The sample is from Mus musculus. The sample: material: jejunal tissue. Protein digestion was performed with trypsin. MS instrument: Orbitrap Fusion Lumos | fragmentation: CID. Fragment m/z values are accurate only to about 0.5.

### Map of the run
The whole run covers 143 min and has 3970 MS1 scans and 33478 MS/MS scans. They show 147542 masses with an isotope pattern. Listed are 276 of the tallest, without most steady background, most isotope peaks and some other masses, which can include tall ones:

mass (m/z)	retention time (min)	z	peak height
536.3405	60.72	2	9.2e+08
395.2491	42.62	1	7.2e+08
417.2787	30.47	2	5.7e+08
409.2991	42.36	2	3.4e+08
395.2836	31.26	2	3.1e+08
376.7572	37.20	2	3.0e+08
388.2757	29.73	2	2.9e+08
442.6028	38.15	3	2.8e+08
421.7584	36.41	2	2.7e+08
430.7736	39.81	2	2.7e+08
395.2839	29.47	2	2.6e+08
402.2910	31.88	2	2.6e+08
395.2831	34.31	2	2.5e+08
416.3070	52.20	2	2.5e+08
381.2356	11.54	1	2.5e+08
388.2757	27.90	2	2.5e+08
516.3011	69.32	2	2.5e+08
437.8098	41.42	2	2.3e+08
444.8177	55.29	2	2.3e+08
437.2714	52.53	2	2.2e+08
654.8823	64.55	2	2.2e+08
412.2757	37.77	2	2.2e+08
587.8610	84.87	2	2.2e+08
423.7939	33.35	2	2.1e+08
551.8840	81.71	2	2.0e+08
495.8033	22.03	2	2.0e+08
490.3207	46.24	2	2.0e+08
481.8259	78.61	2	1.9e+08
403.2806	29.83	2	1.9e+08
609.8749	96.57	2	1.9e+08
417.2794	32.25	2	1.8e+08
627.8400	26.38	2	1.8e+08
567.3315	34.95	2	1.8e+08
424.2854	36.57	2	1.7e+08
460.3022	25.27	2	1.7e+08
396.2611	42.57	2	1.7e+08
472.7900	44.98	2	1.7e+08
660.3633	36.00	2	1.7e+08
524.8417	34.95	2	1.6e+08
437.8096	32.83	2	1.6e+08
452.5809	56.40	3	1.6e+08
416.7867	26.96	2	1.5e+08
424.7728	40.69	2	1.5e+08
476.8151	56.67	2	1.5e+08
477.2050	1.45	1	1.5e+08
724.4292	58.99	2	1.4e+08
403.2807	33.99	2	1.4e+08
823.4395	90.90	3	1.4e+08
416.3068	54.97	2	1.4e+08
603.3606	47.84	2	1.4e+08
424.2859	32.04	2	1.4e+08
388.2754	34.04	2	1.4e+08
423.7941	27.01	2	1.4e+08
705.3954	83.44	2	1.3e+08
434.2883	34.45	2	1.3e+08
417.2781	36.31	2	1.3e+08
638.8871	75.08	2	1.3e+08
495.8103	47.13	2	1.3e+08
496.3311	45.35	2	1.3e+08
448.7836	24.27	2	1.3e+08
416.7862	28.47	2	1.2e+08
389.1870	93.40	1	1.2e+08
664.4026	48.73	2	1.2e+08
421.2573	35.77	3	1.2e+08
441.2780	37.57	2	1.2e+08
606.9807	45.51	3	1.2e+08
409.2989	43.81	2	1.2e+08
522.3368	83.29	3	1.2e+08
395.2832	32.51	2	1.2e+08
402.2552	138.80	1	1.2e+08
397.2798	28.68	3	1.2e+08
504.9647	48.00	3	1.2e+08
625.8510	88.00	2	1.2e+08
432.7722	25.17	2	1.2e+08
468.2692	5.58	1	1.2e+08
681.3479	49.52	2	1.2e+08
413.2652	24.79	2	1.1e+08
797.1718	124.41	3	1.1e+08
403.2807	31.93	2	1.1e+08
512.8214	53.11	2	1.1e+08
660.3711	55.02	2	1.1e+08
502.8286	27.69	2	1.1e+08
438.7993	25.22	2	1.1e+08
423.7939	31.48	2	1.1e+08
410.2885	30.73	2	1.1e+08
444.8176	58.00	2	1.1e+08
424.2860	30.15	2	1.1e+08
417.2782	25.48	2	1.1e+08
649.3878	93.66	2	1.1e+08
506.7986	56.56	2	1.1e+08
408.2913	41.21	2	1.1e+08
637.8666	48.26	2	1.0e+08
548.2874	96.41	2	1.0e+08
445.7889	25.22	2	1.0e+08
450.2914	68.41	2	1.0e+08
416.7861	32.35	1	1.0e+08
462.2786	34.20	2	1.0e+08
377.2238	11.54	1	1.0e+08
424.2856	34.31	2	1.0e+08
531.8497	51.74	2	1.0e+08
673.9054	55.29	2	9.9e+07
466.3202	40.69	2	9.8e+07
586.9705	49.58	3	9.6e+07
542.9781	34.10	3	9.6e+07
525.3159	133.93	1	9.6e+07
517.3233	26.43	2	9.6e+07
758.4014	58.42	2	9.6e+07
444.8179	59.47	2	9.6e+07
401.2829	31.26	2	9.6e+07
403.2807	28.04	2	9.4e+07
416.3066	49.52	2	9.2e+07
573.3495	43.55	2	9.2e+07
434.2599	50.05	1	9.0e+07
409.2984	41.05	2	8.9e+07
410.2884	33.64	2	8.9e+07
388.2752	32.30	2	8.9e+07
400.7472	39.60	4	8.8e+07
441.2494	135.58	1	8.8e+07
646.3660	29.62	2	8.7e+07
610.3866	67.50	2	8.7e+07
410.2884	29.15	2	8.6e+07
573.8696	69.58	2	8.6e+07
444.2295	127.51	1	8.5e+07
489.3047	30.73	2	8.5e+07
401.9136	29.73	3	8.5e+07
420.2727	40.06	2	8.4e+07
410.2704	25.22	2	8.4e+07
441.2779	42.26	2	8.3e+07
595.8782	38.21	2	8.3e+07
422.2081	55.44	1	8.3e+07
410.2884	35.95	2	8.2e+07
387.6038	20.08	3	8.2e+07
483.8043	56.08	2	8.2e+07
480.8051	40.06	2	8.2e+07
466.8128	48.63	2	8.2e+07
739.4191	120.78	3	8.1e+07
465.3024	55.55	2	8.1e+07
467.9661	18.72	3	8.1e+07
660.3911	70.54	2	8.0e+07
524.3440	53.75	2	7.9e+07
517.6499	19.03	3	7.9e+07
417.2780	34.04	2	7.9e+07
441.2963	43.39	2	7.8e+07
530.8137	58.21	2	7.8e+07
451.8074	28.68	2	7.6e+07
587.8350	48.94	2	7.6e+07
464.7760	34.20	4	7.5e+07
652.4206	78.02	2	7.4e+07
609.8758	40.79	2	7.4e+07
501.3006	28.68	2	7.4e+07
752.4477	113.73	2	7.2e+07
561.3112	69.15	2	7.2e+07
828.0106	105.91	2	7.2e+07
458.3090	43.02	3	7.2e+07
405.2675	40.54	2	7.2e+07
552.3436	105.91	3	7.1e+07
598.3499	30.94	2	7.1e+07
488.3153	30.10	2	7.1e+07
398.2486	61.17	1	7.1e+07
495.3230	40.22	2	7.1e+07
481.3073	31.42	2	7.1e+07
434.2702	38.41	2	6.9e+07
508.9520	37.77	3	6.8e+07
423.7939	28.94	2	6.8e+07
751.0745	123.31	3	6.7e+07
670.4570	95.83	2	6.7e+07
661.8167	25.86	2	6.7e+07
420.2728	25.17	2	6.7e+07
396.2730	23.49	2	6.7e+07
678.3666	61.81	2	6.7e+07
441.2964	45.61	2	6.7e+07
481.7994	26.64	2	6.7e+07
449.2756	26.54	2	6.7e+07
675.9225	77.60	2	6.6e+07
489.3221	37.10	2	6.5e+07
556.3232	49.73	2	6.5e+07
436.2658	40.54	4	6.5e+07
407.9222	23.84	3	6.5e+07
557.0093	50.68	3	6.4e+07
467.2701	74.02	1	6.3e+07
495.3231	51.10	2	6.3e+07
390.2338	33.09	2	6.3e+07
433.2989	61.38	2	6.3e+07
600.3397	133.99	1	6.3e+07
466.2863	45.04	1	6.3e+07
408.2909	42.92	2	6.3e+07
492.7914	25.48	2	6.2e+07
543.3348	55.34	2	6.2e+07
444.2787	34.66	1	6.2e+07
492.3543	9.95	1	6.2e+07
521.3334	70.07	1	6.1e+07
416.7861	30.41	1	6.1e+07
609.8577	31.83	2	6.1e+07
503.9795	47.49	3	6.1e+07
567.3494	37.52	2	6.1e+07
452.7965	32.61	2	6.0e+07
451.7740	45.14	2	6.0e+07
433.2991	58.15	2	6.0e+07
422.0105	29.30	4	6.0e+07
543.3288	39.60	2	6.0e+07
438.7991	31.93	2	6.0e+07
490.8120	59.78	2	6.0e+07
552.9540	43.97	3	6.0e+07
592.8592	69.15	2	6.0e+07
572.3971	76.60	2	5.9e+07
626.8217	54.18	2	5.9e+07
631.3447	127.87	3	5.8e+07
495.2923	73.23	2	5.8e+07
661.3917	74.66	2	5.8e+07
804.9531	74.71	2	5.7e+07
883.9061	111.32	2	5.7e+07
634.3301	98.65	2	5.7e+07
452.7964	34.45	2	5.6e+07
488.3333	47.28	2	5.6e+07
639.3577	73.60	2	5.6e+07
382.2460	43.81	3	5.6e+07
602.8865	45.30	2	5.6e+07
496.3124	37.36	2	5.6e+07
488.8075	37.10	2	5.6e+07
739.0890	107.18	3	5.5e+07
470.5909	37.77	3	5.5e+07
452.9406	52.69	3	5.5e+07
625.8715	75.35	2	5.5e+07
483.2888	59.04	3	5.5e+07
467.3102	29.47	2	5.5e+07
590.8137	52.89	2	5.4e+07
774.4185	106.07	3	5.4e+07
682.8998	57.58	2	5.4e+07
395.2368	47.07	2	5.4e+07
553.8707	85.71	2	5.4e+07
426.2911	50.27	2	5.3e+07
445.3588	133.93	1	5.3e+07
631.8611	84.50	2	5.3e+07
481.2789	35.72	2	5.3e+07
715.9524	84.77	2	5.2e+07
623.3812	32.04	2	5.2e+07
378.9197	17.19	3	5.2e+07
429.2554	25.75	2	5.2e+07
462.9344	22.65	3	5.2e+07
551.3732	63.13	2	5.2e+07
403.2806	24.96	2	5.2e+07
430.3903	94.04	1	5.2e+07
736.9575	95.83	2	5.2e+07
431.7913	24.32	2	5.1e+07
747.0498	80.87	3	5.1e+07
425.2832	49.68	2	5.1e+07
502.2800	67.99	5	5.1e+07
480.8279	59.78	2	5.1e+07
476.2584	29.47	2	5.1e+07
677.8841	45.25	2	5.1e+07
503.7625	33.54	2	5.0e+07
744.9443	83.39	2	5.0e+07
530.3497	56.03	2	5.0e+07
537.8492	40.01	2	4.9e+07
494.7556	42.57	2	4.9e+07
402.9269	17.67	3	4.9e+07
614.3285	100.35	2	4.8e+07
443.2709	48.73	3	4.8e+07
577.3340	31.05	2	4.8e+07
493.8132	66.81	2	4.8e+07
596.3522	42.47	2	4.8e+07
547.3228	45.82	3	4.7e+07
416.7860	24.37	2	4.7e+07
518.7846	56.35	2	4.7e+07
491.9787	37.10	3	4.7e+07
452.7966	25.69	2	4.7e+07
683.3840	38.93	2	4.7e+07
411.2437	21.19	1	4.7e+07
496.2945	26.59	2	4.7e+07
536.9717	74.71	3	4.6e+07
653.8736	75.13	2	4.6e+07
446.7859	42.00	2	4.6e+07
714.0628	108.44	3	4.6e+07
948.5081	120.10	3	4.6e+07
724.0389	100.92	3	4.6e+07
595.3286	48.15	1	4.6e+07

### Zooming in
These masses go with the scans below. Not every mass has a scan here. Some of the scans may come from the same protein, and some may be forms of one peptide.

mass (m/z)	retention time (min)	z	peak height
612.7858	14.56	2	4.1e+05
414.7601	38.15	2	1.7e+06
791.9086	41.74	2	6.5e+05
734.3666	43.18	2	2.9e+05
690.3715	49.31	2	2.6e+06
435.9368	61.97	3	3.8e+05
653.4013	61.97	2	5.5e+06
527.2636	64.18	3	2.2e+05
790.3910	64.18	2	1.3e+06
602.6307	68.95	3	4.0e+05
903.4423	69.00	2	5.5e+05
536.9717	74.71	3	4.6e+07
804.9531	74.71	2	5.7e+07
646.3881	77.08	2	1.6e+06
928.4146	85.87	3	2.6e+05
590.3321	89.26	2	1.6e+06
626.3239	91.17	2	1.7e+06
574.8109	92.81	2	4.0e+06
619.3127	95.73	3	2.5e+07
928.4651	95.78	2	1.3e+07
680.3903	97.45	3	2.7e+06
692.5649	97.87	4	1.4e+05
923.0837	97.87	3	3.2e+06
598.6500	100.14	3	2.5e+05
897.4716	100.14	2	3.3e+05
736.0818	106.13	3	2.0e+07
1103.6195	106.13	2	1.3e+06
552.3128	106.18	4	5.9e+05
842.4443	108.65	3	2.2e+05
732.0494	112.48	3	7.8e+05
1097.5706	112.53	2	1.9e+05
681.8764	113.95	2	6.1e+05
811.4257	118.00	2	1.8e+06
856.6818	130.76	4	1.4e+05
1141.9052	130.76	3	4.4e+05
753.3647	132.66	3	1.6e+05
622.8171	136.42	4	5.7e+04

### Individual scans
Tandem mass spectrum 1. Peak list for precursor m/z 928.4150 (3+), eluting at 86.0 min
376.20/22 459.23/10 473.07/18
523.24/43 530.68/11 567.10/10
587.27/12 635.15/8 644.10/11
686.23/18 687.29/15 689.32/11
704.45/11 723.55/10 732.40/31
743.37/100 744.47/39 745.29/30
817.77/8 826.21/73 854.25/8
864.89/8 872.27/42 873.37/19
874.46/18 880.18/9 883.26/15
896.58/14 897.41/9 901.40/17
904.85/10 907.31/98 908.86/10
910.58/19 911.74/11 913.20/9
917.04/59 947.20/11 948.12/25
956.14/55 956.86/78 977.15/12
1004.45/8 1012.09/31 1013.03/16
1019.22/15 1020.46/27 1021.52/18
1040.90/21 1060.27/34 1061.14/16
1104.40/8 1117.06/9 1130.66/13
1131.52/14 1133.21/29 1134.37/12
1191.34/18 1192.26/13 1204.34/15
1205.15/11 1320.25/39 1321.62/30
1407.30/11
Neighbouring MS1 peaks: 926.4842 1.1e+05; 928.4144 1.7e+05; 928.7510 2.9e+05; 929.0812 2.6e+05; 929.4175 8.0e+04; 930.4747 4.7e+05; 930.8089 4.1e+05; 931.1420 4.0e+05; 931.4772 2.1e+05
Likeliest peptide: [+229.1629]-DQNGTWEMESNENFEGYM[+15.9949]K[+229.1629], very strong
Annotated peaks:
376.20 → y(1)
473.07 → b(2)
523.24 → y(2)
567.10 → y(7)^2
587.27 → b(3)
644.10 → b(4)
686.23 → y(3)
704.45 → b(10)^2
732.40 → y(10)^2
743.37 → y(4)
744.47 → y(4) iso1
817.77 → b(12)-17^2
826.21 → b(12)^2
854.25 → y(5)-18
872.27 → y(5)
873.37 → y(5) iso1
913.20 → b(6)-18
947.20 → b(14)-18^2
956.86 → b(14)^2
1012.09 → b(15)-18^2
1019.22 → y(6)
1060.27 → b(7)
1061.14 → b(7) iso1
1130.66 → b(17)^2
1133.21 → y(7)
1134.37 → y(7) iso1
1191.34 → b(8)
1192.26 → b(8) iso1
1204.34 → b(18)^2
1320.25 → b(9)
1407.30 → b(10)

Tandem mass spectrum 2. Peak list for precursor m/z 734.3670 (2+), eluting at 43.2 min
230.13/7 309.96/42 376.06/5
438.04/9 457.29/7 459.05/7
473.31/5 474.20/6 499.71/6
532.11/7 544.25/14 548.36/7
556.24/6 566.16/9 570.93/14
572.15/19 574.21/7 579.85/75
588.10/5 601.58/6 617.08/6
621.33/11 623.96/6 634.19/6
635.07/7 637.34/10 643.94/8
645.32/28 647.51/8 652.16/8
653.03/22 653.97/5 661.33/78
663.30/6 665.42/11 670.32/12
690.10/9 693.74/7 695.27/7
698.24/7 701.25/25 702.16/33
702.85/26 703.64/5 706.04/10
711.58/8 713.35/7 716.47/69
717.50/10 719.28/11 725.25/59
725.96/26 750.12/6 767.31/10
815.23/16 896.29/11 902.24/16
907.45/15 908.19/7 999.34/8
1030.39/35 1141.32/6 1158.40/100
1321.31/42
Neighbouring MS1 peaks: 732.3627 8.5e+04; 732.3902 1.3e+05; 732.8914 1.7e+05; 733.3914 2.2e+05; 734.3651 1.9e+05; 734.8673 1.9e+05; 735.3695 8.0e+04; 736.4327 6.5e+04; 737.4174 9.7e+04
Likeliest peptide: [+229.1629]-QTIENSQGAYQ, very strong
Annotated peaks:
309.96 → y(2)
438.04 → y(4)
459.05 → b(2)
544.25 → a(3)
566.16 → y(5)
572.15 → b(3)
635.07 → y(6)-18
653.03 → y(6)
653.97 → y(6) iso1
701.25 → b(4)
725.25 → precursor-18^2
725.96 → precursor-17^2
750.12 → y(7)-17
767.31 → y(7)
815.23 → b(5)
896.29 → y(8)
902.24 → b(6)
1030.39 → b(7)
1141.32 → b(9)-17
1158.40 → b(9)
1321.31 → b(10)

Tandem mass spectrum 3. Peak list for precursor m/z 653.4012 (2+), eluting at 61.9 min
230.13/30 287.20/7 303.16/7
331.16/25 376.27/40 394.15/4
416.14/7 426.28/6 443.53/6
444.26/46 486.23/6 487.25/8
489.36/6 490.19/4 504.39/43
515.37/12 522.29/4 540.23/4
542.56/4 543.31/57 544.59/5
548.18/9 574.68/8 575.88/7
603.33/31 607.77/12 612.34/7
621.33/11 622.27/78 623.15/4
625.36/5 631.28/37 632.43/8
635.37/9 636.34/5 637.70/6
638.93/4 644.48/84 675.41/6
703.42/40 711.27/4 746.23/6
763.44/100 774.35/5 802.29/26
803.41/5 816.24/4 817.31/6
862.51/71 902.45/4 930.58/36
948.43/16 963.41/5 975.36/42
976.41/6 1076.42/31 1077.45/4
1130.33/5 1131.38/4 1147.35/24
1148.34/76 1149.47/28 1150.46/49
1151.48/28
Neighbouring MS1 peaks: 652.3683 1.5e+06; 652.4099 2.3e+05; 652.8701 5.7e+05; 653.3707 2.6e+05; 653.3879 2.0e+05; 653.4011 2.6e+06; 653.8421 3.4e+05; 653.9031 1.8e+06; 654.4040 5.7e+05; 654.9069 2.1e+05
Likeliest peptide: [+229.1629]-TLVC[+57.0215]VQK[+229.1629], very strong
Annotated peaks:
303.16 → a(1)
331.16 → b(1)
376.27 → y(1)
426.28 → b(2)-18
444.26 → b(2)
486.23 → y(2)-18
487.25 → y(2)-17
504.39 → y(2)
515.37 → a(3)
543.31 → b(3)
603.33 → y(3)
644.48 → precursor-18^2
675.41 → a(4)
703.42 → b(4)
763.44 → y(4)
802.29 → b(5)
803.41 → b(5) iso1
862.51 → y(5)
930.58 → b(6)

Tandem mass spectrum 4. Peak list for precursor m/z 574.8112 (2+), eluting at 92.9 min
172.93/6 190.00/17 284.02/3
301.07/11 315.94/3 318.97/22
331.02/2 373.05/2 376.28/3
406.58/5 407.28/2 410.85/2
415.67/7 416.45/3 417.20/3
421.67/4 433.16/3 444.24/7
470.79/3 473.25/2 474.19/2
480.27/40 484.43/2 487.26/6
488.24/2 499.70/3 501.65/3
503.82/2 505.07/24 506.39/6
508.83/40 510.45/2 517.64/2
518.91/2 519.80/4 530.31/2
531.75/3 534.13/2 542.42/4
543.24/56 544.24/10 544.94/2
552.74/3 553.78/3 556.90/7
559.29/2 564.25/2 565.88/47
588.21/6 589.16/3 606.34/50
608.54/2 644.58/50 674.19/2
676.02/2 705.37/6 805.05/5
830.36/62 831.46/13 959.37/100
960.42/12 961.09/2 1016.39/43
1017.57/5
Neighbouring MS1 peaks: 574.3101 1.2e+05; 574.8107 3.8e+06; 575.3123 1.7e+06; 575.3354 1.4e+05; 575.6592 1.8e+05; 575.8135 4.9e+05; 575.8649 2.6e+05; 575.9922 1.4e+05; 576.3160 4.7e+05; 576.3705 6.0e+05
Likeliest peptide: [+229.1629]-TLVTWEGN, very strong
Annotated peaks:
172.93 → y(2)-17
190.00 → y(2)
301.07 → y(3)-18
318.97 → y(3)
444.24 → b(2)
505.07 → y(4)
543.24 → b(3)
544.24 → b(3) iso1
565.88 → precursor-18^2
588.21 → y(5)-18
606.34 → y(5)
830.36 → b(5)
831.46 → b(5) iso1
959.37 → b(6)
960.42 → b(6) iso1
1016.39 → b(7)
1017.57 → b(7) iso1

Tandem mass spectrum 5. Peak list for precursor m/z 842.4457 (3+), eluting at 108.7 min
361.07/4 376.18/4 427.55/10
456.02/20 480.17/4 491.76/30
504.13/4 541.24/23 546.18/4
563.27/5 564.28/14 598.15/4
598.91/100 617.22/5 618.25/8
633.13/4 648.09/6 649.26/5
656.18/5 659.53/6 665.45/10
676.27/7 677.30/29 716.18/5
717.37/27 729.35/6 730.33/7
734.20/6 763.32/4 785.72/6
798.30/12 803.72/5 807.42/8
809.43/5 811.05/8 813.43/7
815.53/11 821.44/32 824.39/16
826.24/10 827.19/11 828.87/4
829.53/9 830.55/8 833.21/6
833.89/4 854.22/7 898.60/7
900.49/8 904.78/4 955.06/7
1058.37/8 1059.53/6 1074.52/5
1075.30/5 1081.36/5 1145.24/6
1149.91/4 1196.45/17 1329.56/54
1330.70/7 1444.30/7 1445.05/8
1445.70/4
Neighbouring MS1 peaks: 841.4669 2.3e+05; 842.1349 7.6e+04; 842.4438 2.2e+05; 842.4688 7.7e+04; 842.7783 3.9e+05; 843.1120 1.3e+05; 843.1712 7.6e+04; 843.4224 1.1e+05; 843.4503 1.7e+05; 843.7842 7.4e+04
Likeliest peptide: [+229.1629]-DSWVHGAVDPSSGTAVLLEISR, very strong
Annotated peaks:
427.55 → b(5)^2
456.02 → b(6)^2
491.76 → b(7)^2
504.13 → y(4)
541.24 → b(8)^2
564.28 → y(11)-18^2
598.91 → b(9)^2
617.22 → y(5)
618.25 → b(3)
665.45 → y(13)^2
717.37 → b(4)
730.33 → y(6)
813.43 → b(14)^2
829.53 → y(7)
898.60 → b(16)^2
900.49 → y(8)
1196.45 → b(9)
1329.56 → y(13)
1330.70 → y(13) iso1

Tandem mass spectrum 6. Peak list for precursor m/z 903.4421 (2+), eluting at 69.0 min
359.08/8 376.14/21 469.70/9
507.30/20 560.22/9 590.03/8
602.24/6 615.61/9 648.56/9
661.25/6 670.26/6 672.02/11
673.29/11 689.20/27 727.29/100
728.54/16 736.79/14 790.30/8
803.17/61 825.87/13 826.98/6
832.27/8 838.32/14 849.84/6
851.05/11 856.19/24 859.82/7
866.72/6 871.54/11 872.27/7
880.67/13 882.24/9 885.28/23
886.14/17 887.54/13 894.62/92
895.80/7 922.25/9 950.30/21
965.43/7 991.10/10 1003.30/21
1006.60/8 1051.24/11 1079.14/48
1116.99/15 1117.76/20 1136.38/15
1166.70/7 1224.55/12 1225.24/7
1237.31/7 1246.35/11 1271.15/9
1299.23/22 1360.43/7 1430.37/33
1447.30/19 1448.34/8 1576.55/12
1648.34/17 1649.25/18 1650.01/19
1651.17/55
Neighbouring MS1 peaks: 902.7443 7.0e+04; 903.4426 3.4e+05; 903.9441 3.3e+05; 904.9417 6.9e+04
Likeliest peptide: [+229.1629]-ESNENFEGYMK[+229.1629], very strong
Annotated peaks:
376.14 → y(1)
507.30 → y(2)
560.22 → b(3)
661.25 → a(4)
670.26 → y(3)
672.02 → b(4)-17
689.20 → b(4)
727.29 → y(4)
803.17 → b(5)
838.32 → y(5)-18
856.19 → y(5)
894.62 → precursor-18^2
922.25 → a(6)
950.30 → b(6)
1003.30 → y(6)
1079.14 → b(7)
1136.38 → b(8)
1246.35 → y(8)
1299.23 → b(9)
1360.43 → y(9)
1430.37 → b(10)
1447.30 → y(10)
1448.34 → y(10) iso1

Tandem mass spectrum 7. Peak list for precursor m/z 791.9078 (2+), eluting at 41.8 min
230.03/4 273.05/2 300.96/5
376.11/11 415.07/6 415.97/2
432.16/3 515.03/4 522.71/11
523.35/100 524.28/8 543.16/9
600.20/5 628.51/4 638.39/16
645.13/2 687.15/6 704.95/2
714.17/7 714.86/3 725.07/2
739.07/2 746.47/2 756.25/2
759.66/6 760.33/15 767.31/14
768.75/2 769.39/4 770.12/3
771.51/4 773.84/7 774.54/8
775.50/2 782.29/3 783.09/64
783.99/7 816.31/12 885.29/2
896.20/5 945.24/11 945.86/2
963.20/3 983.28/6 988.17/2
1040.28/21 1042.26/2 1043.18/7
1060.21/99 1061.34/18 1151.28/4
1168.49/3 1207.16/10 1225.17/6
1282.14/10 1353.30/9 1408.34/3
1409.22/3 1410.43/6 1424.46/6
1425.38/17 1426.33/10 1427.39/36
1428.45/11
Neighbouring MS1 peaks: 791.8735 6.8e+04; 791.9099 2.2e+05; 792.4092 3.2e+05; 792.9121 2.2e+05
Likeliest peptide: [+229.1629]-ANQGSEEDFK[+229.1629], very strong
Annotated peaks:
273.05 → a(1)
300.96 → b(1)
376.11 → y(1)
415.07 → b(2)
415.97 → b(2) iso1
515.03 → a(3)
523.35 → y(2)
524.28 → y(2) iso1
543.16 → b(3)
600.20 → b(4)
638.39 → y(3)
687.15 → b(5)
767.31 → y(4)
783.09 → precursor-18^2
816.31 → b(6)
896.20 → y(5)
945.24 → b(7)
983.28 → y(6)
1040.28 → y(7)
1042.26 → b(8)-18
1043.18 → b(8)-17
1060.21 → b(8)
1061.34 → b(8) iso1
1168.49 → y(8)
1207.16 → b(9)

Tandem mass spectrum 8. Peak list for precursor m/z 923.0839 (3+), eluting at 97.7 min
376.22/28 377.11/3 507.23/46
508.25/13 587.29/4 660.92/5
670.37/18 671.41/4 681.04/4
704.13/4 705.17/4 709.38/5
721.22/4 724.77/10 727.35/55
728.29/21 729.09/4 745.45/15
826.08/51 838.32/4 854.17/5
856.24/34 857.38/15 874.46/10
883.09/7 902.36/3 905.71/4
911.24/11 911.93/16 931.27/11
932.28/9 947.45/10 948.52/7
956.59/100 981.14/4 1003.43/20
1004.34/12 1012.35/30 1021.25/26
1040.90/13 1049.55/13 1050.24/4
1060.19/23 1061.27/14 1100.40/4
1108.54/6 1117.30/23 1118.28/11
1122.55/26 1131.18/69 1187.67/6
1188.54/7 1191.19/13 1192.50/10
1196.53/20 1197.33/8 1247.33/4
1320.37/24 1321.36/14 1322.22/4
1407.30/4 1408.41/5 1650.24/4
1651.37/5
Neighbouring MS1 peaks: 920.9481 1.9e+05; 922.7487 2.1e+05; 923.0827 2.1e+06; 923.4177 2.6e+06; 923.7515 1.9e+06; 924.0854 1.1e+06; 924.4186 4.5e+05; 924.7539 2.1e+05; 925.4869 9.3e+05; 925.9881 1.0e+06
Relative to scan 1, the neutral mass is about 15.99 Da lighter. Shared peaks include scan 1's b(3), b(7), b(9), b(10)^2, b(12)^2, b(14)^2 and y(1). Shifted by that mass, divided by the ion's charge: that scan's b(18)^2 to 1196.53, y(2) to 507.23, y(3) to 670.37, y(4) to 727.35, y(5) to 856.24.
Likeliest peptide: [+229.1629]-DQNGTWEMESNENFEGYMK[+229.1629], very strong
Annotated peaks:
376.22 → y(1)
377.11 → y(1) iso1
507.23 → y(2)
508.25 → y(2) iso1
587.29 → b(3)
660.92 → b(9)^2
670.37 → y(3)
671.41 → y(3) iso1
681.04 → y(9)^2
704.13 → b(10)^2
709.38 → y(4)-18
724.77 → y(10)^2
727.35 → y(4)
745.45 → b(5)
826.08 → b(12)^2
838.32 → y(5)-18
854.17 → y(12)^2
856.24 → y(5)
857.38 → y(5) iso1
883.09 → b(13)^2
931.27 → b(6)
932.28 → b(6) iso1
947.45 → b(14)-18^2
956.59 → b(14)^2
1003.43 → y(6)
1004.34 → y(6) iso1
1021.25 → b(15)^2
1049.55 → b(16)^2
1060.19 → b(7)
1061.27 → b(7) iso1
1100.40 → y(7)-17
1117.30 → y(7)
1118.28 → y(7) iso1
1131.18 → b(17)^2
1196.53 → b(18)^2
1320.37 → b(9)
1321.36 → b(9) iso1

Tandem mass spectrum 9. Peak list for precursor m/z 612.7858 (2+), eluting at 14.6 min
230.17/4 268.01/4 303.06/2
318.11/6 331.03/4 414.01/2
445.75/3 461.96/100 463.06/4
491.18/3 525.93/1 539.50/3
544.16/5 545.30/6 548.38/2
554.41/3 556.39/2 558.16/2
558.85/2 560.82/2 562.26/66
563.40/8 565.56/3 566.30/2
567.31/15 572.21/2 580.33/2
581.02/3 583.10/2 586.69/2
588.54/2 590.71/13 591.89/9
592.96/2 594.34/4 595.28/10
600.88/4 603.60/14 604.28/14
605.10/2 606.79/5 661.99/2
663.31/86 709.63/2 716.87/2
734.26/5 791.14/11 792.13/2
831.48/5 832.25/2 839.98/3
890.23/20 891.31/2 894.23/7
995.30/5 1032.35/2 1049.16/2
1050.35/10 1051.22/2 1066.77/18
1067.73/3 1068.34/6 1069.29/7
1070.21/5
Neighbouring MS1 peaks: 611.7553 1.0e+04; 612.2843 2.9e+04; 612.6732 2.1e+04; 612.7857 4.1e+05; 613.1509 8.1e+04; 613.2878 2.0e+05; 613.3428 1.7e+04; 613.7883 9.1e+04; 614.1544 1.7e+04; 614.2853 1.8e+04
Likeliest peptide: [+229.1629]-TC[+57.0215]GDQVC[+57.0215]R, very strong
Annotated peaks:
318.11 → y(2)-17
331.03 → b(1)
491.18 → b(2)
544.16 → y(4)-18
545.30 → y(4)-17
548.38 → b(3)
562.26 → y(4)
563.40 → y(4) iso1
603.60 → precursor-18^2
663.31 → b(4)
734.26 → y(6)
791.14 → b(5)
792.13 → b(5) iso1
890.23 → b(6)
891.31 → b(6) iso1
894.23 → y(7)
1050.35 → b(7)
1051.22 → b(7) iso1

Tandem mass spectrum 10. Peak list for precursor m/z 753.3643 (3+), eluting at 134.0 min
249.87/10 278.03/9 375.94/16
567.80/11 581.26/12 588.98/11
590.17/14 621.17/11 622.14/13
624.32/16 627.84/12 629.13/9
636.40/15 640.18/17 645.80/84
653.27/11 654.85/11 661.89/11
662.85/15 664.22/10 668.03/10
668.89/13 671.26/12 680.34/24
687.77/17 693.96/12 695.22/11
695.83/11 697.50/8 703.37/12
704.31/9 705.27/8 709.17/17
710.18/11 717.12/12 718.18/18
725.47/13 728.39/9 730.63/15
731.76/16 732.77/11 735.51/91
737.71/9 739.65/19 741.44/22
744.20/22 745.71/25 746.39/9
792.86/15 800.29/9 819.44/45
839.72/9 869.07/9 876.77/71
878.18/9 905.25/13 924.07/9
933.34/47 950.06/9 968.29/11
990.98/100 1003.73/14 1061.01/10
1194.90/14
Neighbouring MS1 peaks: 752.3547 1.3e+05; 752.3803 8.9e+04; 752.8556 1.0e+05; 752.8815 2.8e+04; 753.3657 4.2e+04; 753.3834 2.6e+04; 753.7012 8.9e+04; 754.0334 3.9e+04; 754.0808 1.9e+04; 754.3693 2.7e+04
Likeliest peptide: NYDLDFTVGVEFDEHTK[+229.1629], very strong
Annotated peaks:
278.03 → b(2)
567.80 → y(7)^2
621.17 → b(5)
645.80 → y(9)^2
695.22 → y(10)^2
725.47 → y(4)-18
819.44 → y(12)^2
876.77 → y(13)^2
933.34 → y(14)^2
968.29 → b(8)
990.98 → y(15)^2

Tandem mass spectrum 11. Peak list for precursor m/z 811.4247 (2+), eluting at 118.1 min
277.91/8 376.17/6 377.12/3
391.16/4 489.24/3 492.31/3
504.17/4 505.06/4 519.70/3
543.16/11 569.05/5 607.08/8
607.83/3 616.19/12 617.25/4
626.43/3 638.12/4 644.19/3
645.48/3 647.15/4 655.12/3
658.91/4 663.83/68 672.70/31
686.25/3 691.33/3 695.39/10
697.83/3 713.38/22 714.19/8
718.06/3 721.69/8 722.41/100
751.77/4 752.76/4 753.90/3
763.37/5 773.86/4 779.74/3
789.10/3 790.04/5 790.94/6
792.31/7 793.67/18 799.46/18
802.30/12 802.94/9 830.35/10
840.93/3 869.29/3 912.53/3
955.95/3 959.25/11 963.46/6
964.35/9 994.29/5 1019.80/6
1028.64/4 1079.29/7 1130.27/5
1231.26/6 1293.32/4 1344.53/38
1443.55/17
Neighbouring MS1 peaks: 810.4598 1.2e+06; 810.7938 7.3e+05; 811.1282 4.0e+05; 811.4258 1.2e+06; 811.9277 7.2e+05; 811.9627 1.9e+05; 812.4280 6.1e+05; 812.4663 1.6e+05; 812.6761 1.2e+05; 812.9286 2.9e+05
Against scan 4, this peptide measures about 473.23 Da heavier. The peaks in common include scan 4's b(3), b(5) and b(6). Moved by the same mass: scan 4's y(3) to 792.31 (y(7) here), y(5) to 1079.29 (y(9) here).
Likeliest peptide: [+229.1629]-TLVTWEGNTLVC[+57.0215], very strong
Annotated peaks:
277.91 → y(2)
391.16 → y(3)
543.16 → b(3)
616.19 → a(4)
644.19 → b(4)
792.31 → y(7)
830.35 → b(5)
959.25 → b(6)
1079.29 → y(9)
1130.27 → b(8)
1344.53 → b(10)
1443.55 → b(11)

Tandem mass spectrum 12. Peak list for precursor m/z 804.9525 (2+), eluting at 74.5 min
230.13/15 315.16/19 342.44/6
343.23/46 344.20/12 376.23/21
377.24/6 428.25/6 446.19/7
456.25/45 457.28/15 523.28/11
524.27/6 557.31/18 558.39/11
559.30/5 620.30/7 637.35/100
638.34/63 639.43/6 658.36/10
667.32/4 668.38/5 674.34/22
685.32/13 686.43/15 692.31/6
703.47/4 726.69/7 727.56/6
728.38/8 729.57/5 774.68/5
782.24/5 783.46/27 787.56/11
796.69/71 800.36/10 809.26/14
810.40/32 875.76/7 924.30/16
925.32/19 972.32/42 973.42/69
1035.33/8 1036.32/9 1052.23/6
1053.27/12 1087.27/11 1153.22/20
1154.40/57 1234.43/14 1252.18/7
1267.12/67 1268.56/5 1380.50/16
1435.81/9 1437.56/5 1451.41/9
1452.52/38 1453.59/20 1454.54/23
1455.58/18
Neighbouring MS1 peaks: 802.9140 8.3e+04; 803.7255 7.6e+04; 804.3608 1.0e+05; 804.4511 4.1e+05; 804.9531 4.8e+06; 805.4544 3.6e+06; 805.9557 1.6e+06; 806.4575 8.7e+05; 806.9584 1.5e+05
Likeliest peptide: [+229.1629]-IITQDGDNFK[+229.1629], very strong
Annotated peaks:
315.16 → a(1)
343.23 → b(1)
376.23 → y(1)
377.24 → y(1) iso1
428.25 → a(2)
456.25 → b(2)
457.28 → b(2) iso1
523.28 → y(2)
557.31 → b(3)
620.30 → y(3)-17
637.35 → y(3)
667.32 → b(4)-18
668.38 → b(4)-17
685.32 → b(4)
783.46 → b(5)-17
796.69 → precursor-17^2
800.36 → b(5)
809.26 → y(5)
924.30 → y(6)
972.32 → b(7)
1035.33 → y(7)-17

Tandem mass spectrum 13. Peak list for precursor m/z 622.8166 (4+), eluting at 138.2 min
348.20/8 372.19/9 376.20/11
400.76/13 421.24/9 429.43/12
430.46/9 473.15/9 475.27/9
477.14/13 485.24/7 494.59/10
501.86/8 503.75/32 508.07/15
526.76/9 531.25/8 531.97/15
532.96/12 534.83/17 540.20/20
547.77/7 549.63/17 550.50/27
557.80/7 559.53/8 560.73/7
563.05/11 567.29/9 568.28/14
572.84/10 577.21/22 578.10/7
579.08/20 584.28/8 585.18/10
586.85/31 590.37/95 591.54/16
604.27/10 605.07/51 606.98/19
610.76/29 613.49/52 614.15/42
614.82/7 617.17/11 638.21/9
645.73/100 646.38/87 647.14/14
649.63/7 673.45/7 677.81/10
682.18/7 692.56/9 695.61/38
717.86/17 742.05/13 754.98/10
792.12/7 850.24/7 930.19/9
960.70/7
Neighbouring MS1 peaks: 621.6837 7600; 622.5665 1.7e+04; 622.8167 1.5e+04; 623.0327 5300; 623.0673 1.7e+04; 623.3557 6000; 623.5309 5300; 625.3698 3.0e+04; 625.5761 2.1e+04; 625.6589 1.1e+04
Likeliest peptide: [+229.1629]-NYDLDFTVGVEFDEHTK[+229.1629] via the M+1 peak, very strong
Annotated peaks:
376.20 → y(1)
477.14 → y(2)
590.37 → b(8)-18^2
604.27 → b(3)-18
614.15 → y(3)
645.73 → y(9)^2
695.61 → y(10)^2
742.05 → b(11)^2
850.24 → b(5)

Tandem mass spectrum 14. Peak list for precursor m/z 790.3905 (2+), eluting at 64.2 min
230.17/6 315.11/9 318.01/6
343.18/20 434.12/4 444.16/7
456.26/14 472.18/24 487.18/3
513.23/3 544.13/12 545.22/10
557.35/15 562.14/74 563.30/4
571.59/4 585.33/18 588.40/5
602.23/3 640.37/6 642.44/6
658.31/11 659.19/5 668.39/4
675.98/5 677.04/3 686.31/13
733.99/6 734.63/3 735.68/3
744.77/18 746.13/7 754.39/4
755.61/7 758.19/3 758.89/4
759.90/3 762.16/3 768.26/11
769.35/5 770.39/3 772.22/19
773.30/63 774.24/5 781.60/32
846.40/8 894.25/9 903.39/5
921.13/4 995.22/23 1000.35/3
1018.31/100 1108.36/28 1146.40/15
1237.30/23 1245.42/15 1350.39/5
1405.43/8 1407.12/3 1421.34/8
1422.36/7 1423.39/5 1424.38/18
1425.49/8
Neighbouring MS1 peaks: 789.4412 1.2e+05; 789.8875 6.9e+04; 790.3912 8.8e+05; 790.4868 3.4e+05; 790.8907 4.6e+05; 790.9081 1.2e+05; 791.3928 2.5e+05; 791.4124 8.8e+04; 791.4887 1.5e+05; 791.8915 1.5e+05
Compared with scan 9, this peptide measures about 355.21 Da heavier. The peaks in common include scan 9's y(4) and y(7). Shifted by that mass: scan 9's b(1) to 686.31 (b(4) here), b(2) to 846.40 (b(5) here), b(3) to 903.39 (b(6) here), b(4) to 1018.31 (b(7) here), b(5) to 1146.40 (b(8) here).
Likeliest peptide: [+229.1629]-LELTC[+57.0215]GDQVC[+57.0215]R, very strong
Annotated peaks:
315.11 → a(1)
318.01 → y(2)-17
343.18 → b(1)
434.12 → y(3)
444.16 → a(2)
472.18 → b(2)
544.13 → y(4)-18
557.35 → a(3)
562.14 → y(4)
563.30 → y(4) iso1
585.33 → b(3)
658.31 → a(4)
668.39 → b(4)-18
686.31 → b(4)
781.60 → precursor-18^2
846.40 → b(5)
894.25 → y(7)
903.39 → b(6)
995.22 → y(8)
1000.35 → b(7)-18
1018.31 → b(7)
1108.36 → y(9)
1146.40 → b(8)
1237.30 → y(10)
1245.42 → b(9)
1405.43 → b(10)

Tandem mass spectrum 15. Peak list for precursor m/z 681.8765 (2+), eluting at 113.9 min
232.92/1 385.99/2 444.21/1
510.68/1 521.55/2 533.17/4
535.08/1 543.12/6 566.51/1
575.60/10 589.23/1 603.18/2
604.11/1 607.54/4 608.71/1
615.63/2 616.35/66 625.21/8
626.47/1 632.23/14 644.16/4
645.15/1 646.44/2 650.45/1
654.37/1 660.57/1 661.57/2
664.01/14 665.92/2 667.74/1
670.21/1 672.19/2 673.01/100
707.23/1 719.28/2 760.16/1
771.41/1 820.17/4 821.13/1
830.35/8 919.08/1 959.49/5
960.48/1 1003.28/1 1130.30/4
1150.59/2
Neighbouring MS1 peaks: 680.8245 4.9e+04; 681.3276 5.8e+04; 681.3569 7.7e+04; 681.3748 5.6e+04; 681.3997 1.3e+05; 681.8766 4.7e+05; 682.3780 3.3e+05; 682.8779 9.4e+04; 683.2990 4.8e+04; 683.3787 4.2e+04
Relative to scan 4, the neutral mass is about 214.13 Da heavier. Shared peaks include that scan's b(3), b(5) and b(6). Shifted by that mass: that scan's y(3) to 533.17 (y(5) here), y(5) to 820.17 (y(7) here).
Likeliest peptide: [+229.1629]-TLVTWEGNTL, very strong
Annotated peaks:
533.17 → y(5)
543.12 → b(3)
616.35 → a(4)
644.16 → b(4)
645.15 → b(4) iso1
673.01 → precursor-18^2
820.17 → y(7)
821.13 → y(7) iso1
830.35 → b(5)
959.49 → b(6)
960.48 → b(6) iso1
1130.30 → b(8)

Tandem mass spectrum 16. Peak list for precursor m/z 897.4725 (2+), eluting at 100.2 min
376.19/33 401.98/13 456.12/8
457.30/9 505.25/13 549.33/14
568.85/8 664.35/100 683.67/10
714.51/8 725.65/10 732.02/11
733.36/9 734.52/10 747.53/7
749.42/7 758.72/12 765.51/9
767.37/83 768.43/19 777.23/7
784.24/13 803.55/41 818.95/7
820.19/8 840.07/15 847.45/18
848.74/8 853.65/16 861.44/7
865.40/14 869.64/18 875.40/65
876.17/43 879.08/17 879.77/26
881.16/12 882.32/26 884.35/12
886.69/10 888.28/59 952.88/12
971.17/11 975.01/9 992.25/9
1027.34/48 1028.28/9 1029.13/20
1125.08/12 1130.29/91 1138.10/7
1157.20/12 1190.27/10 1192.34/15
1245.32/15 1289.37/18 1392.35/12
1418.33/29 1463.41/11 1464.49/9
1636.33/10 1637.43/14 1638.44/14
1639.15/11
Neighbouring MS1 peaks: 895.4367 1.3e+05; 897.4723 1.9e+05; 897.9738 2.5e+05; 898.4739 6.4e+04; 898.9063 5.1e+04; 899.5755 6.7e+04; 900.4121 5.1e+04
Likeliest peptide: [+229.1629]-TAFDTFDYVEK[+229.1629], very strong
Annotated peaks:
376.19 → y(1)
401.98 → b(2)
505.25 → y(2)
549.33 → b(3)
664.35 → b(4)
749.42 → y(4)-18
767.37 → y(4)
768.43 → y(4) iso1
865.40 → y(5)-17
882.32 → y(5)
884.35 → a(6)
888.28 → precursor-18^2
1027.34 → b(7)
1028.28 → b(7) iso1
1130.29 → y(7)
1190.27 → b(8)
1245.32 → y(8)
1289.37 → b(9)
1392.35 → y(9)
1418.33 → b(10)
1463.41 → y(10)
1464.49 → y(10) iso1

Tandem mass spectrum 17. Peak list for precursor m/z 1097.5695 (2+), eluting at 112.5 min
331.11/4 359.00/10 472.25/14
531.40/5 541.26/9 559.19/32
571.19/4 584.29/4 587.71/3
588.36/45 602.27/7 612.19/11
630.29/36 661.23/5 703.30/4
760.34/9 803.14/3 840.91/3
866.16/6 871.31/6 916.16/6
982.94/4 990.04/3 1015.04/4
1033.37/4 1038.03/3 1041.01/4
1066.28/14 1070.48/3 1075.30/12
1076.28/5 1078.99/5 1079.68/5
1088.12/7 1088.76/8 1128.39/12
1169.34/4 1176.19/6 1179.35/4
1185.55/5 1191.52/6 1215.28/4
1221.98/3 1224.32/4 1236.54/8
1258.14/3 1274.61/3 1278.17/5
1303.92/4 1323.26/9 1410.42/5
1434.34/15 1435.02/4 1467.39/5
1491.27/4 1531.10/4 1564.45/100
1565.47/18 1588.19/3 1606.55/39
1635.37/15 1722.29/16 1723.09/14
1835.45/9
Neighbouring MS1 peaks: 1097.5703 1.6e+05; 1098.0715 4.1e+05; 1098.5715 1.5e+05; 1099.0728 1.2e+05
Likeliest peptide: [+229.1629]-EISAPGSSGLSIYDNWIR, very strong
Annotated peaks:
331.11 → a(1)
359.00 → b(1)
472.25 → b(2)
541.26 → b(3)-18
559.19 → b(3)
571.19 → y(4)-17
588.36 → y(4)
602.27 → a(4)
612.19 → b(4)-18
630.29 → b(4)
703.30 → y(5)
866.16 → y(6)
871.31 → b(7)
1066.28 → y(8)
1128.39 → b(10)
1179.35 → y(9)
1215.28 → b(11)
1236.54 → y(10)
1323.26 → y(11)
1410.42 → y(12)
1467.39 → y(13)
1564.45 → y(14)
1565.47 → y(14) iso1
1606.55 → b(14)
1635.37 → y(15)
1835.45 → y(17)

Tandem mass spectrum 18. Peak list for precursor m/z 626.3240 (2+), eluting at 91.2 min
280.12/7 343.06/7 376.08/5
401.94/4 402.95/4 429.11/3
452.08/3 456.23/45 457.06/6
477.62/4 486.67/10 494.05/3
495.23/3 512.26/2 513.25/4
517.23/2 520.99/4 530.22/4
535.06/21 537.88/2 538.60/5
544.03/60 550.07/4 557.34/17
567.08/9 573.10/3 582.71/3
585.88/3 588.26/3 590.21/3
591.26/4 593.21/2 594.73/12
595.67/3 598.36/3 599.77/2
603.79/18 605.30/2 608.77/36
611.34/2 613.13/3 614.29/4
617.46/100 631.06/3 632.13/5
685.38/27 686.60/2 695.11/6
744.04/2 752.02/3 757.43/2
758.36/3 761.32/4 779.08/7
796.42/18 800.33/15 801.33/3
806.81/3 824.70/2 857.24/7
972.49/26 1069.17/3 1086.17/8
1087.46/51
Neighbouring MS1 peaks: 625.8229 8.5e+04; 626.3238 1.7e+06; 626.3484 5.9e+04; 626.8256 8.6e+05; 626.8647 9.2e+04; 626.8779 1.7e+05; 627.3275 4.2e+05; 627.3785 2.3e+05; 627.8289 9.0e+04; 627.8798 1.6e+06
Against scan 12, the neutral mass is about 357.26 Da lighter. Recurring here: that scan's b(1), b(2), b(3), b(4), b(5) and b(7). Shifted by that mass: that scan's y(3) to 280.12 (y(2) here), y(5) to 452.08 (y(4) here), y(6) to 567.08 (y(5) here).
Likeliest peptide: [+229.1629]-IITQDGDNF, very strong
Annotated peaks:
280.12 → y(2)
343.06 → b(1)
452.08 → y(4)
456.23 → b(2)
457.06 → b(2) iso1
550.07 → y(5)-17
557.34 → b(3)
567.08 → y(5)
617.46 → precursor-18^2
685.38 → b(4)
695.11 → y(6)
796.42 → y(7)
800.33 → b(5)
801.33 → b(5) iso1
857.24 → b(6)
972.49 → b(7)
1086.17 → b(8)

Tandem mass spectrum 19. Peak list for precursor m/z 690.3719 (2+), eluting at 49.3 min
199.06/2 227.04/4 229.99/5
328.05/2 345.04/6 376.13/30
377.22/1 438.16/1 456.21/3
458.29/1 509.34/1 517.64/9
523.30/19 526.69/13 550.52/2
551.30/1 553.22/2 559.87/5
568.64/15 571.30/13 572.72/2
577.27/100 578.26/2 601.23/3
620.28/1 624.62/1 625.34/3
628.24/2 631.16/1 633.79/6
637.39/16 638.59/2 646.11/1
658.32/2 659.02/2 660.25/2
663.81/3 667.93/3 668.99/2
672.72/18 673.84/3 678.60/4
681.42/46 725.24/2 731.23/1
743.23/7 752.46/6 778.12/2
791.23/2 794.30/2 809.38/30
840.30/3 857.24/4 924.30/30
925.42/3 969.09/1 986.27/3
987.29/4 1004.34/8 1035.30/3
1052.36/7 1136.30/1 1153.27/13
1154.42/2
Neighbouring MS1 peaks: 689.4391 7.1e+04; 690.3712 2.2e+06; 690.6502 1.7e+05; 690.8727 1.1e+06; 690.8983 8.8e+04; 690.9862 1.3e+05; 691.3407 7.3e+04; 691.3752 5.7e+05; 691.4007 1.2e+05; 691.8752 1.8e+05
Compared with scan 12, the neutral mass is about 229.16 Da lighter. The peaks in common include that scan's y(1), y(2), y(3), y(5) and y(6). Moved by the same mass: scan 12's b(2) to 227.04, b(3) to 328.05, b(4) to 456.21, b(5) to 571.30, b(7) to 743.23.
Likeliest peptide: IITQDGDNFK[+229.1629], very strong
Annotated peaks:
227.04 → b(2)
328.05 → b(3)
376.13 → y(1)
377.22 → y(1) iso1
456.21 → b(4)
517.64 → y(7)-18^2
523.30 → y(2)
526.69 → y(7)^2
568.64 → y(8)-18^2 or y(8)-17^2
571.30 → b(5)
577.27 → y(8)^2
628.24 → b(6)
633.79 → y(9)^2
637.39 → y(3)
638.59 → y(3) iso1
681.42 → precursor-18^2
743.23 → b(7)
752.46 → y(4)
809.38 → y(5)
840.30 → b(8)-17
857.24 → b(8)
924.30 → y(6)
925.42 → y(6) iso1
986.27 → b(9)-18
987.29 → b(9)-17
1004.34 → b(9)
1035.30 → y(7)-17
1052.36 → y(7)
1153.27 → y(8)
1154.42 → y(8) iso1

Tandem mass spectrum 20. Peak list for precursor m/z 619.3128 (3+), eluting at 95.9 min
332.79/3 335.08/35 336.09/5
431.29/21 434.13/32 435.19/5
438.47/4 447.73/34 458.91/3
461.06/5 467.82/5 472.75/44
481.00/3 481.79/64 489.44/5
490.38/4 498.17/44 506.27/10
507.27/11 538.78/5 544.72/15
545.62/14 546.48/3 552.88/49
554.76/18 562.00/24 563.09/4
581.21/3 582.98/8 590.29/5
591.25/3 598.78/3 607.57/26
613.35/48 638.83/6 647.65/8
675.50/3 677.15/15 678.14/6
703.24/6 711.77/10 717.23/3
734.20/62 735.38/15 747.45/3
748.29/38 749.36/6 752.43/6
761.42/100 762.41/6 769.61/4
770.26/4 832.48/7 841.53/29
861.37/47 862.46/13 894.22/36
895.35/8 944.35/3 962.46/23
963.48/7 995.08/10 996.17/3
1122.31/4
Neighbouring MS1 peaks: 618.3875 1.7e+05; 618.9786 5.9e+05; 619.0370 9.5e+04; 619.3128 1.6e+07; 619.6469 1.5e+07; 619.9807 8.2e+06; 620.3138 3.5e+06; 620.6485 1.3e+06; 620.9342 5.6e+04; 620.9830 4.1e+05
Against scan 14, the neutral mass is about 276.15 Da heavier. The peaks in common include that scan's y(3) and y(7). Shifted by that mass: that scan's b(2) to 748.29 (b(4) here), b(3) to 861.37 (b(5) here), b(4) to 962.46 (b(6) here).
Likeliest peptide: [+229.1629]-LYLELTC[+57.0215]GDQVC[+57.0215]R, very strong
Annotated peaks:
335.08 → y(2)
431.29 → b(5)^2
434.13 → y(3)
435.19 → y(3) iso1
447.73 → y(7)^2
472.75 → b(6)-18^2
481.79 → b(6)^2
498.17 → y(8)^2
506.27 → b(2)
552.88 → b(7)-18^2
554.76 → y(9)^2
562.00 → b(7)^2 or y(4)
581.21 → b(8)-18^2
590.29 → b(8)^2
613.35 → precursor-18^3
677.15 → y(5)
678.14 → y(5) iso1
711.77 → b(10)^2
717.23 → y(6)-17
734.20 → y(6)
735.38 → y(6) iso1
748.29 → b(4)
749.36 → b(4) iso1
761.42 → b(11)^2
841.53 → b(12)^2
861.37 → b(5)
862.46 → b(5) iso1
894.22 → y(7)
895.35 → y(7) iso1
962.46 → b(6)
963.48 → b(6) iso1

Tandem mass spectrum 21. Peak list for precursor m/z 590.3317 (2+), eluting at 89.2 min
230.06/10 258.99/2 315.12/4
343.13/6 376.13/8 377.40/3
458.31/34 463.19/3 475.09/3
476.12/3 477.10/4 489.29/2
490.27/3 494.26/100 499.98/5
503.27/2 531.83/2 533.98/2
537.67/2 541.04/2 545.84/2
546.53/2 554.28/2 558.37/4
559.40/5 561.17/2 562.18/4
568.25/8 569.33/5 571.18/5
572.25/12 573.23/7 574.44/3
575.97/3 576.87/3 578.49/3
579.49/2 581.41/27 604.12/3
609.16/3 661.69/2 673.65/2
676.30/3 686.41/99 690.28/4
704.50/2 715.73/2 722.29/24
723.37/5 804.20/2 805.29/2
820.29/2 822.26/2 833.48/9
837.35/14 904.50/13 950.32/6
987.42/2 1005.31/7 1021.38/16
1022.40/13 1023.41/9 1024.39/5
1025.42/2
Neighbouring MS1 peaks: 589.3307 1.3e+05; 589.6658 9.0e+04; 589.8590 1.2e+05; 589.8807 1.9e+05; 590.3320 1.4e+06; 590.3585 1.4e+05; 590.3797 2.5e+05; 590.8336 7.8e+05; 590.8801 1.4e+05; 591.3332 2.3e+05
Likeliest peptide: [+229.1629]-LDIDFATR, very strong
Annotated peaks:
315.12 → a(1)
343.13 → b(1)
458.31 → b(2)
494.26 → y(4)
581.41 → precursor-18^2
609.16 → y(5)
686.41 → b(4)
722.29 → y(6)
723.37 → y(6) iso1
820.29 → y(7)-17
833.48 → b(5)
837.35 → y(7)
904.50 → b(6)
987.42 → b(7)-18

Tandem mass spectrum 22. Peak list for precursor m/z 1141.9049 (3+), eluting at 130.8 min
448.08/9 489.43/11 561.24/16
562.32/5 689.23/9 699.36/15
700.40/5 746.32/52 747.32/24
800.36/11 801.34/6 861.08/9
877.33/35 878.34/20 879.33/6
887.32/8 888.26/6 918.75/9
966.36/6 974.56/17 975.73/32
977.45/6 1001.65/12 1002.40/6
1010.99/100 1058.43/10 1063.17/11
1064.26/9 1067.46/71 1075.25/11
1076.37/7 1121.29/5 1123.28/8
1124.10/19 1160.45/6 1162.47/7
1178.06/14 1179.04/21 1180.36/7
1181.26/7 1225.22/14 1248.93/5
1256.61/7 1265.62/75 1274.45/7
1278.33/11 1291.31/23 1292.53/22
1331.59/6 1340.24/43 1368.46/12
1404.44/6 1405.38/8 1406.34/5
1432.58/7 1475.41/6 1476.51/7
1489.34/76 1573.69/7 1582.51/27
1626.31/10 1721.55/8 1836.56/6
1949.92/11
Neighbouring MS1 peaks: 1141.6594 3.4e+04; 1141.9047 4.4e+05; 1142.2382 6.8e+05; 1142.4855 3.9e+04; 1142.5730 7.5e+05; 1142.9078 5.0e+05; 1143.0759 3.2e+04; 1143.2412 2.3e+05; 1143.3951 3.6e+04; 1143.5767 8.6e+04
Likeliest peptide: [+229.1629]-ATSPLTSSTSDSQDLDLAILDSVMGQLDASR, very strong
Annotated peaks:
448.08 → y(4)
489.43 → b(3)
561.24 → y(5)
562.32 → y(5) iso1
689.23 → y(6)
699.36 → b(5)
700.40 → b(5) iso1
746.32 → y(7)
747.32 → y(7) iso1
800.36 → b(6)
801.34 → b(6) iso1
861.08 → b(15)^2
877.33 → y(8)
878.34 → y(8) iso1
887.32 → b(7)
918.75 → b(16)^2
974.56 → b(8)
1001.65 → b(18)-18^2
1010.99 → b(18)^2
1063.17 → y(10)
1064.26 → y(10) iso1
1067.46 → b(19)^2
1160.45 → y(11)-18
1162.47 → b(10)
1181.26 → b(21)^2
1291.31 → y(12)
1368.46 → b(25)^2

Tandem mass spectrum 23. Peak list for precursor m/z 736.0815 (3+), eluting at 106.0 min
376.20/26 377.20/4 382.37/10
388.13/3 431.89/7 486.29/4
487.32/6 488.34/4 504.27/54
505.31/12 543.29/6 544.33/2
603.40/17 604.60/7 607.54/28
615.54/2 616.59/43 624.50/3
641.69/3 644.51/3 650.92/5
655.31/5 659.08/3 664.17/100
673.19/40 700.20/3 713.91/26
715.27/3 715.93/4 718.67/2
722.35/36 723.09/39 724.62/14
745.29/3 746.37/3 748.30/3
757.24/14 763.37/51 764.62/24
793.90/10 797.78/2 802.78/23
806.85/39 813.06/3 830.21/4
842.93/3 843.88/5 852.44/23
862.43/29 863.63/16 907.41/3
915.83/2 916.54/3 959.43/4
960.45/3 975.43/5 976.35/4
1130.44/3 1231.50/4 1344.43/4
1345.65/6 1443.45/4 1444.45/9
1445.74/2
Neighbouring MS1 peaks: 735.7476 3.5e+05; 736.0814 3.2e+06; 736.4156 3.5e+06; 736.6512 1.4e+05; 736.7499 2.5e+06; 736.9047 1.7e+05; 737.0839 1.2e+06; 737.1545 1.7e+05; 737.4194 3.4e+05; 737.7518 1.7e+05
Against scan 11, the neutral mass is about 584.39 Da heavier. Shared peaks include that scan's b(3), b(6) and b(8). Shifted by that mass: scan 11's y(2) to 862.43 (y(5) here), y(3) to 975.43 (y(6) here).
Likeliest peptide: [+229.1629]-TLVTWEGNTLVC[+57.0215]VQK[+229.1629], very strong
Annotated peaks:
376.20 → y(1)
377.20 → y(1) iso1
382.37 → y(4)^2
431.89 → y(5)^2
486.29 → y(2)-18
487.32 → y(2)-17
504.27 → y(2)
505.31 → y(2) iso1
543.29 → b(3)
544.33 → b(3) iso1
603.40 → y(3)
604.60 → y(3) iso1
607.54 → b(9)-18^2
616.59 → b(9)^2
624.50 → y(9)^2
673.19 → b(10)^2
722.35 → b(11)^2
746.37 → y(4)-17
763.37 → y(4)
793.90 → b(12)-18^2 or b(12)-17^2
802.78 → b(12)^2
842.93 → b(13)-18^2
852.44 → b(13)^2
862.43 → y(5)
915.83 → b(14)^2
959.43 → b(6)
960.45 → b(6) iso1
975.43 → y(6)
976.35 → y(6) iso1
1130.44 → b(8)
1231.50 → b(9)

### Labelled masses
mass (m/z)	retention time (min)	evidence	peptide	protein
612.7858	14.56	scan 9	[+229.1629]-TC[+57.0215]GDQVC[+57.0215]R	Rbp2
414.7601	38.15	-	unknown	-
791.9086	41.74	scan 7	[+229.1629]-ANQGSEEDFK[+229.1629]	Naaladl1
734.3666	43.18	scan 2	[+229.1629]-QTIENSQGAYQ	Ywhaq
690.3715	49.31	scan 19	IITQDGDNFK[+229.1629]	Rbp2
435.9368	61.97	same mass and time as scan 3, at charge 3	[+229.1629]-TLVC[+57.0215]VQK[+229.1629]	Rbp2
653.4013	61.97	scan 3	[+229.1629]-TLVC[+57.0215]VQK[+229.1629]	Rbp2
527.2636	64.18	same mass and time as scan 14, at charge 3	[+229.1629]-LELTC[+57.0215]GDQVC[+57.0215]R	Rbp2
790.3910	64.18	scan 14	[+229.1629]-LELTC[+57.0215]GDQVC[+57.0215]R	Rbp2
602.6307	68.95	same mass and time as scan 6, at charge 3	[+229.1629]-ESNENFEGYMK[+229.1629]	Rbp2
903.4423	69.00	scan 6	[+229.1629]-ESNENFEGYMK[+229.1629]	Rbp2
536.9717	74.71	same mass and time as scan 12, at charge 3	[+229.1629]-IITQDGDNFK[+229.1629]	Rbp2
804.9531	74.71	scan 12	[+229.1629]-IITQDGDNFK[+229.1629]	Rbp2
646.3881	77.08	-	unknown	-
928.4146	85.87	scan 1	[+229.1629]-DQNGTWEMESNENFEGYM[+15.9949]K[+229.1629]	Rbp2
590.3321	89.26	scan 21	[+229.1629]-LDIDFATR	Rbp2
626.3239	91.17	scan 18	[+229.1629]-IITQDGDNF	Rbp2
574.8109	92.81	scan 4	[+229.1629]-TLVTWEGN	Rbp2
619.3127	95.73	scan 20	[+229.1629]-LYLELTC[+57.0215]GDQVC[+57.0215]R	Rbp2
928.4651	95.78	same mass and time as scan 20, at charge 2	[+229.1629]-LYLELTC[+57.0215]GDQVC[+57.0215]R	Rbp2
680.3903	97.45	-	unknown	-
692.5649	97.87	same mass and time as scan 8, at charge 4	[+229.1629]-DQNGTWEMESNENFEGYMK[+229.1629]	Rbp2
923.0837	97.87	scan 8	[+229.1629]-DQNGTWEMESNENFEGYMK[+229.1629]	Rbp2
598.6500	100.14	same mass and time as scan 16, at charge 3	[+229.1629]-TAFDTFDYVEK[+229.1629]	Naaladl1
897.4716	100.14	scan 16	[+229.1629]-TAFDTFDYVEK[+229.1629]	Naaladl1
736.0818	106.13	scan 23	[+229.1629]-TLVTWEGNTLVC[+57.0215]VQK[+229.1629]	Rbp2
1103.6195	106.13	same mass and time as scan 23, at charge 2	[+229.1629]-TLVTWEGNTLVC[+57.0215]VQK[+229.1629]	Rbp2
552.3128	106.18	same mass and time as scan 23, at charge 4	[+229.1629]-TLVTWEGNTLVC[+57.0215]VQK[+229.1629]	Rbp2
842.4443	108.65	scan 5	[+229.1629]-DSWVHGAVDPSSGTAVLLEISR	Naaladl1
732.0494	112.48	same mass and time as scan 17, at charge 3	[+229.1629]-EISAPGSSGLSIYDNWIR	Naaladl1
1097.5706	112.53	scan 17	[+229.1629]-EISAPGSSGLSIYDNWIR	Naaladl1
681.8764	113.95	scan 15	[+229.1629]-TLVTWEGNTL	Rbp2
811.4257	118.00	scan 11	[+229.1629]-TLVTWEGNTLVC[+57.0215]	Rbp2
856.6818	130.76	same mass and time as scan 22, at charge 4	[+229.1629]-ATSPLTSSTSDSQDLDLAILDSVMGQLDASR	Naaladl1
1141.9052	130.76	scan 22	[+229.1629]-ATSPLTSSTSDSQDLDLAILDSVMGQLDASR	Naaladl1
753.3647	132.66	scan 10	NYDLDFTVGVEFDEHTK[+229.1629]	Rbp2
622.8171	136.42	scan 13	[+229.1629]-NYDLDFTVGVEFDEHTK[+229.1629] via the M+1 peak	Rbp2

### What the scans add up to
- Scans 1, 3, 4, 6, 8, 9, 10, 11, 12, 13, 14, 15, 18, 19, 20, 21 and 23: 14 peptides of Retinol-binding protein 2 (Rbp2, Q08652). These scans cover residues 4-22, 24-31, 42-51, 60-76, 85-99 and 116-128 of its 134 residues.
- Scans 5, 7, 16, 17 and 22: 5 peptides of Aminopeptidase NAALADL1 (Naaladl1, Q7M758). These scans cover residues 31-61, 171-180, 375-396, 477-494 and 551-561 of its 745 residues.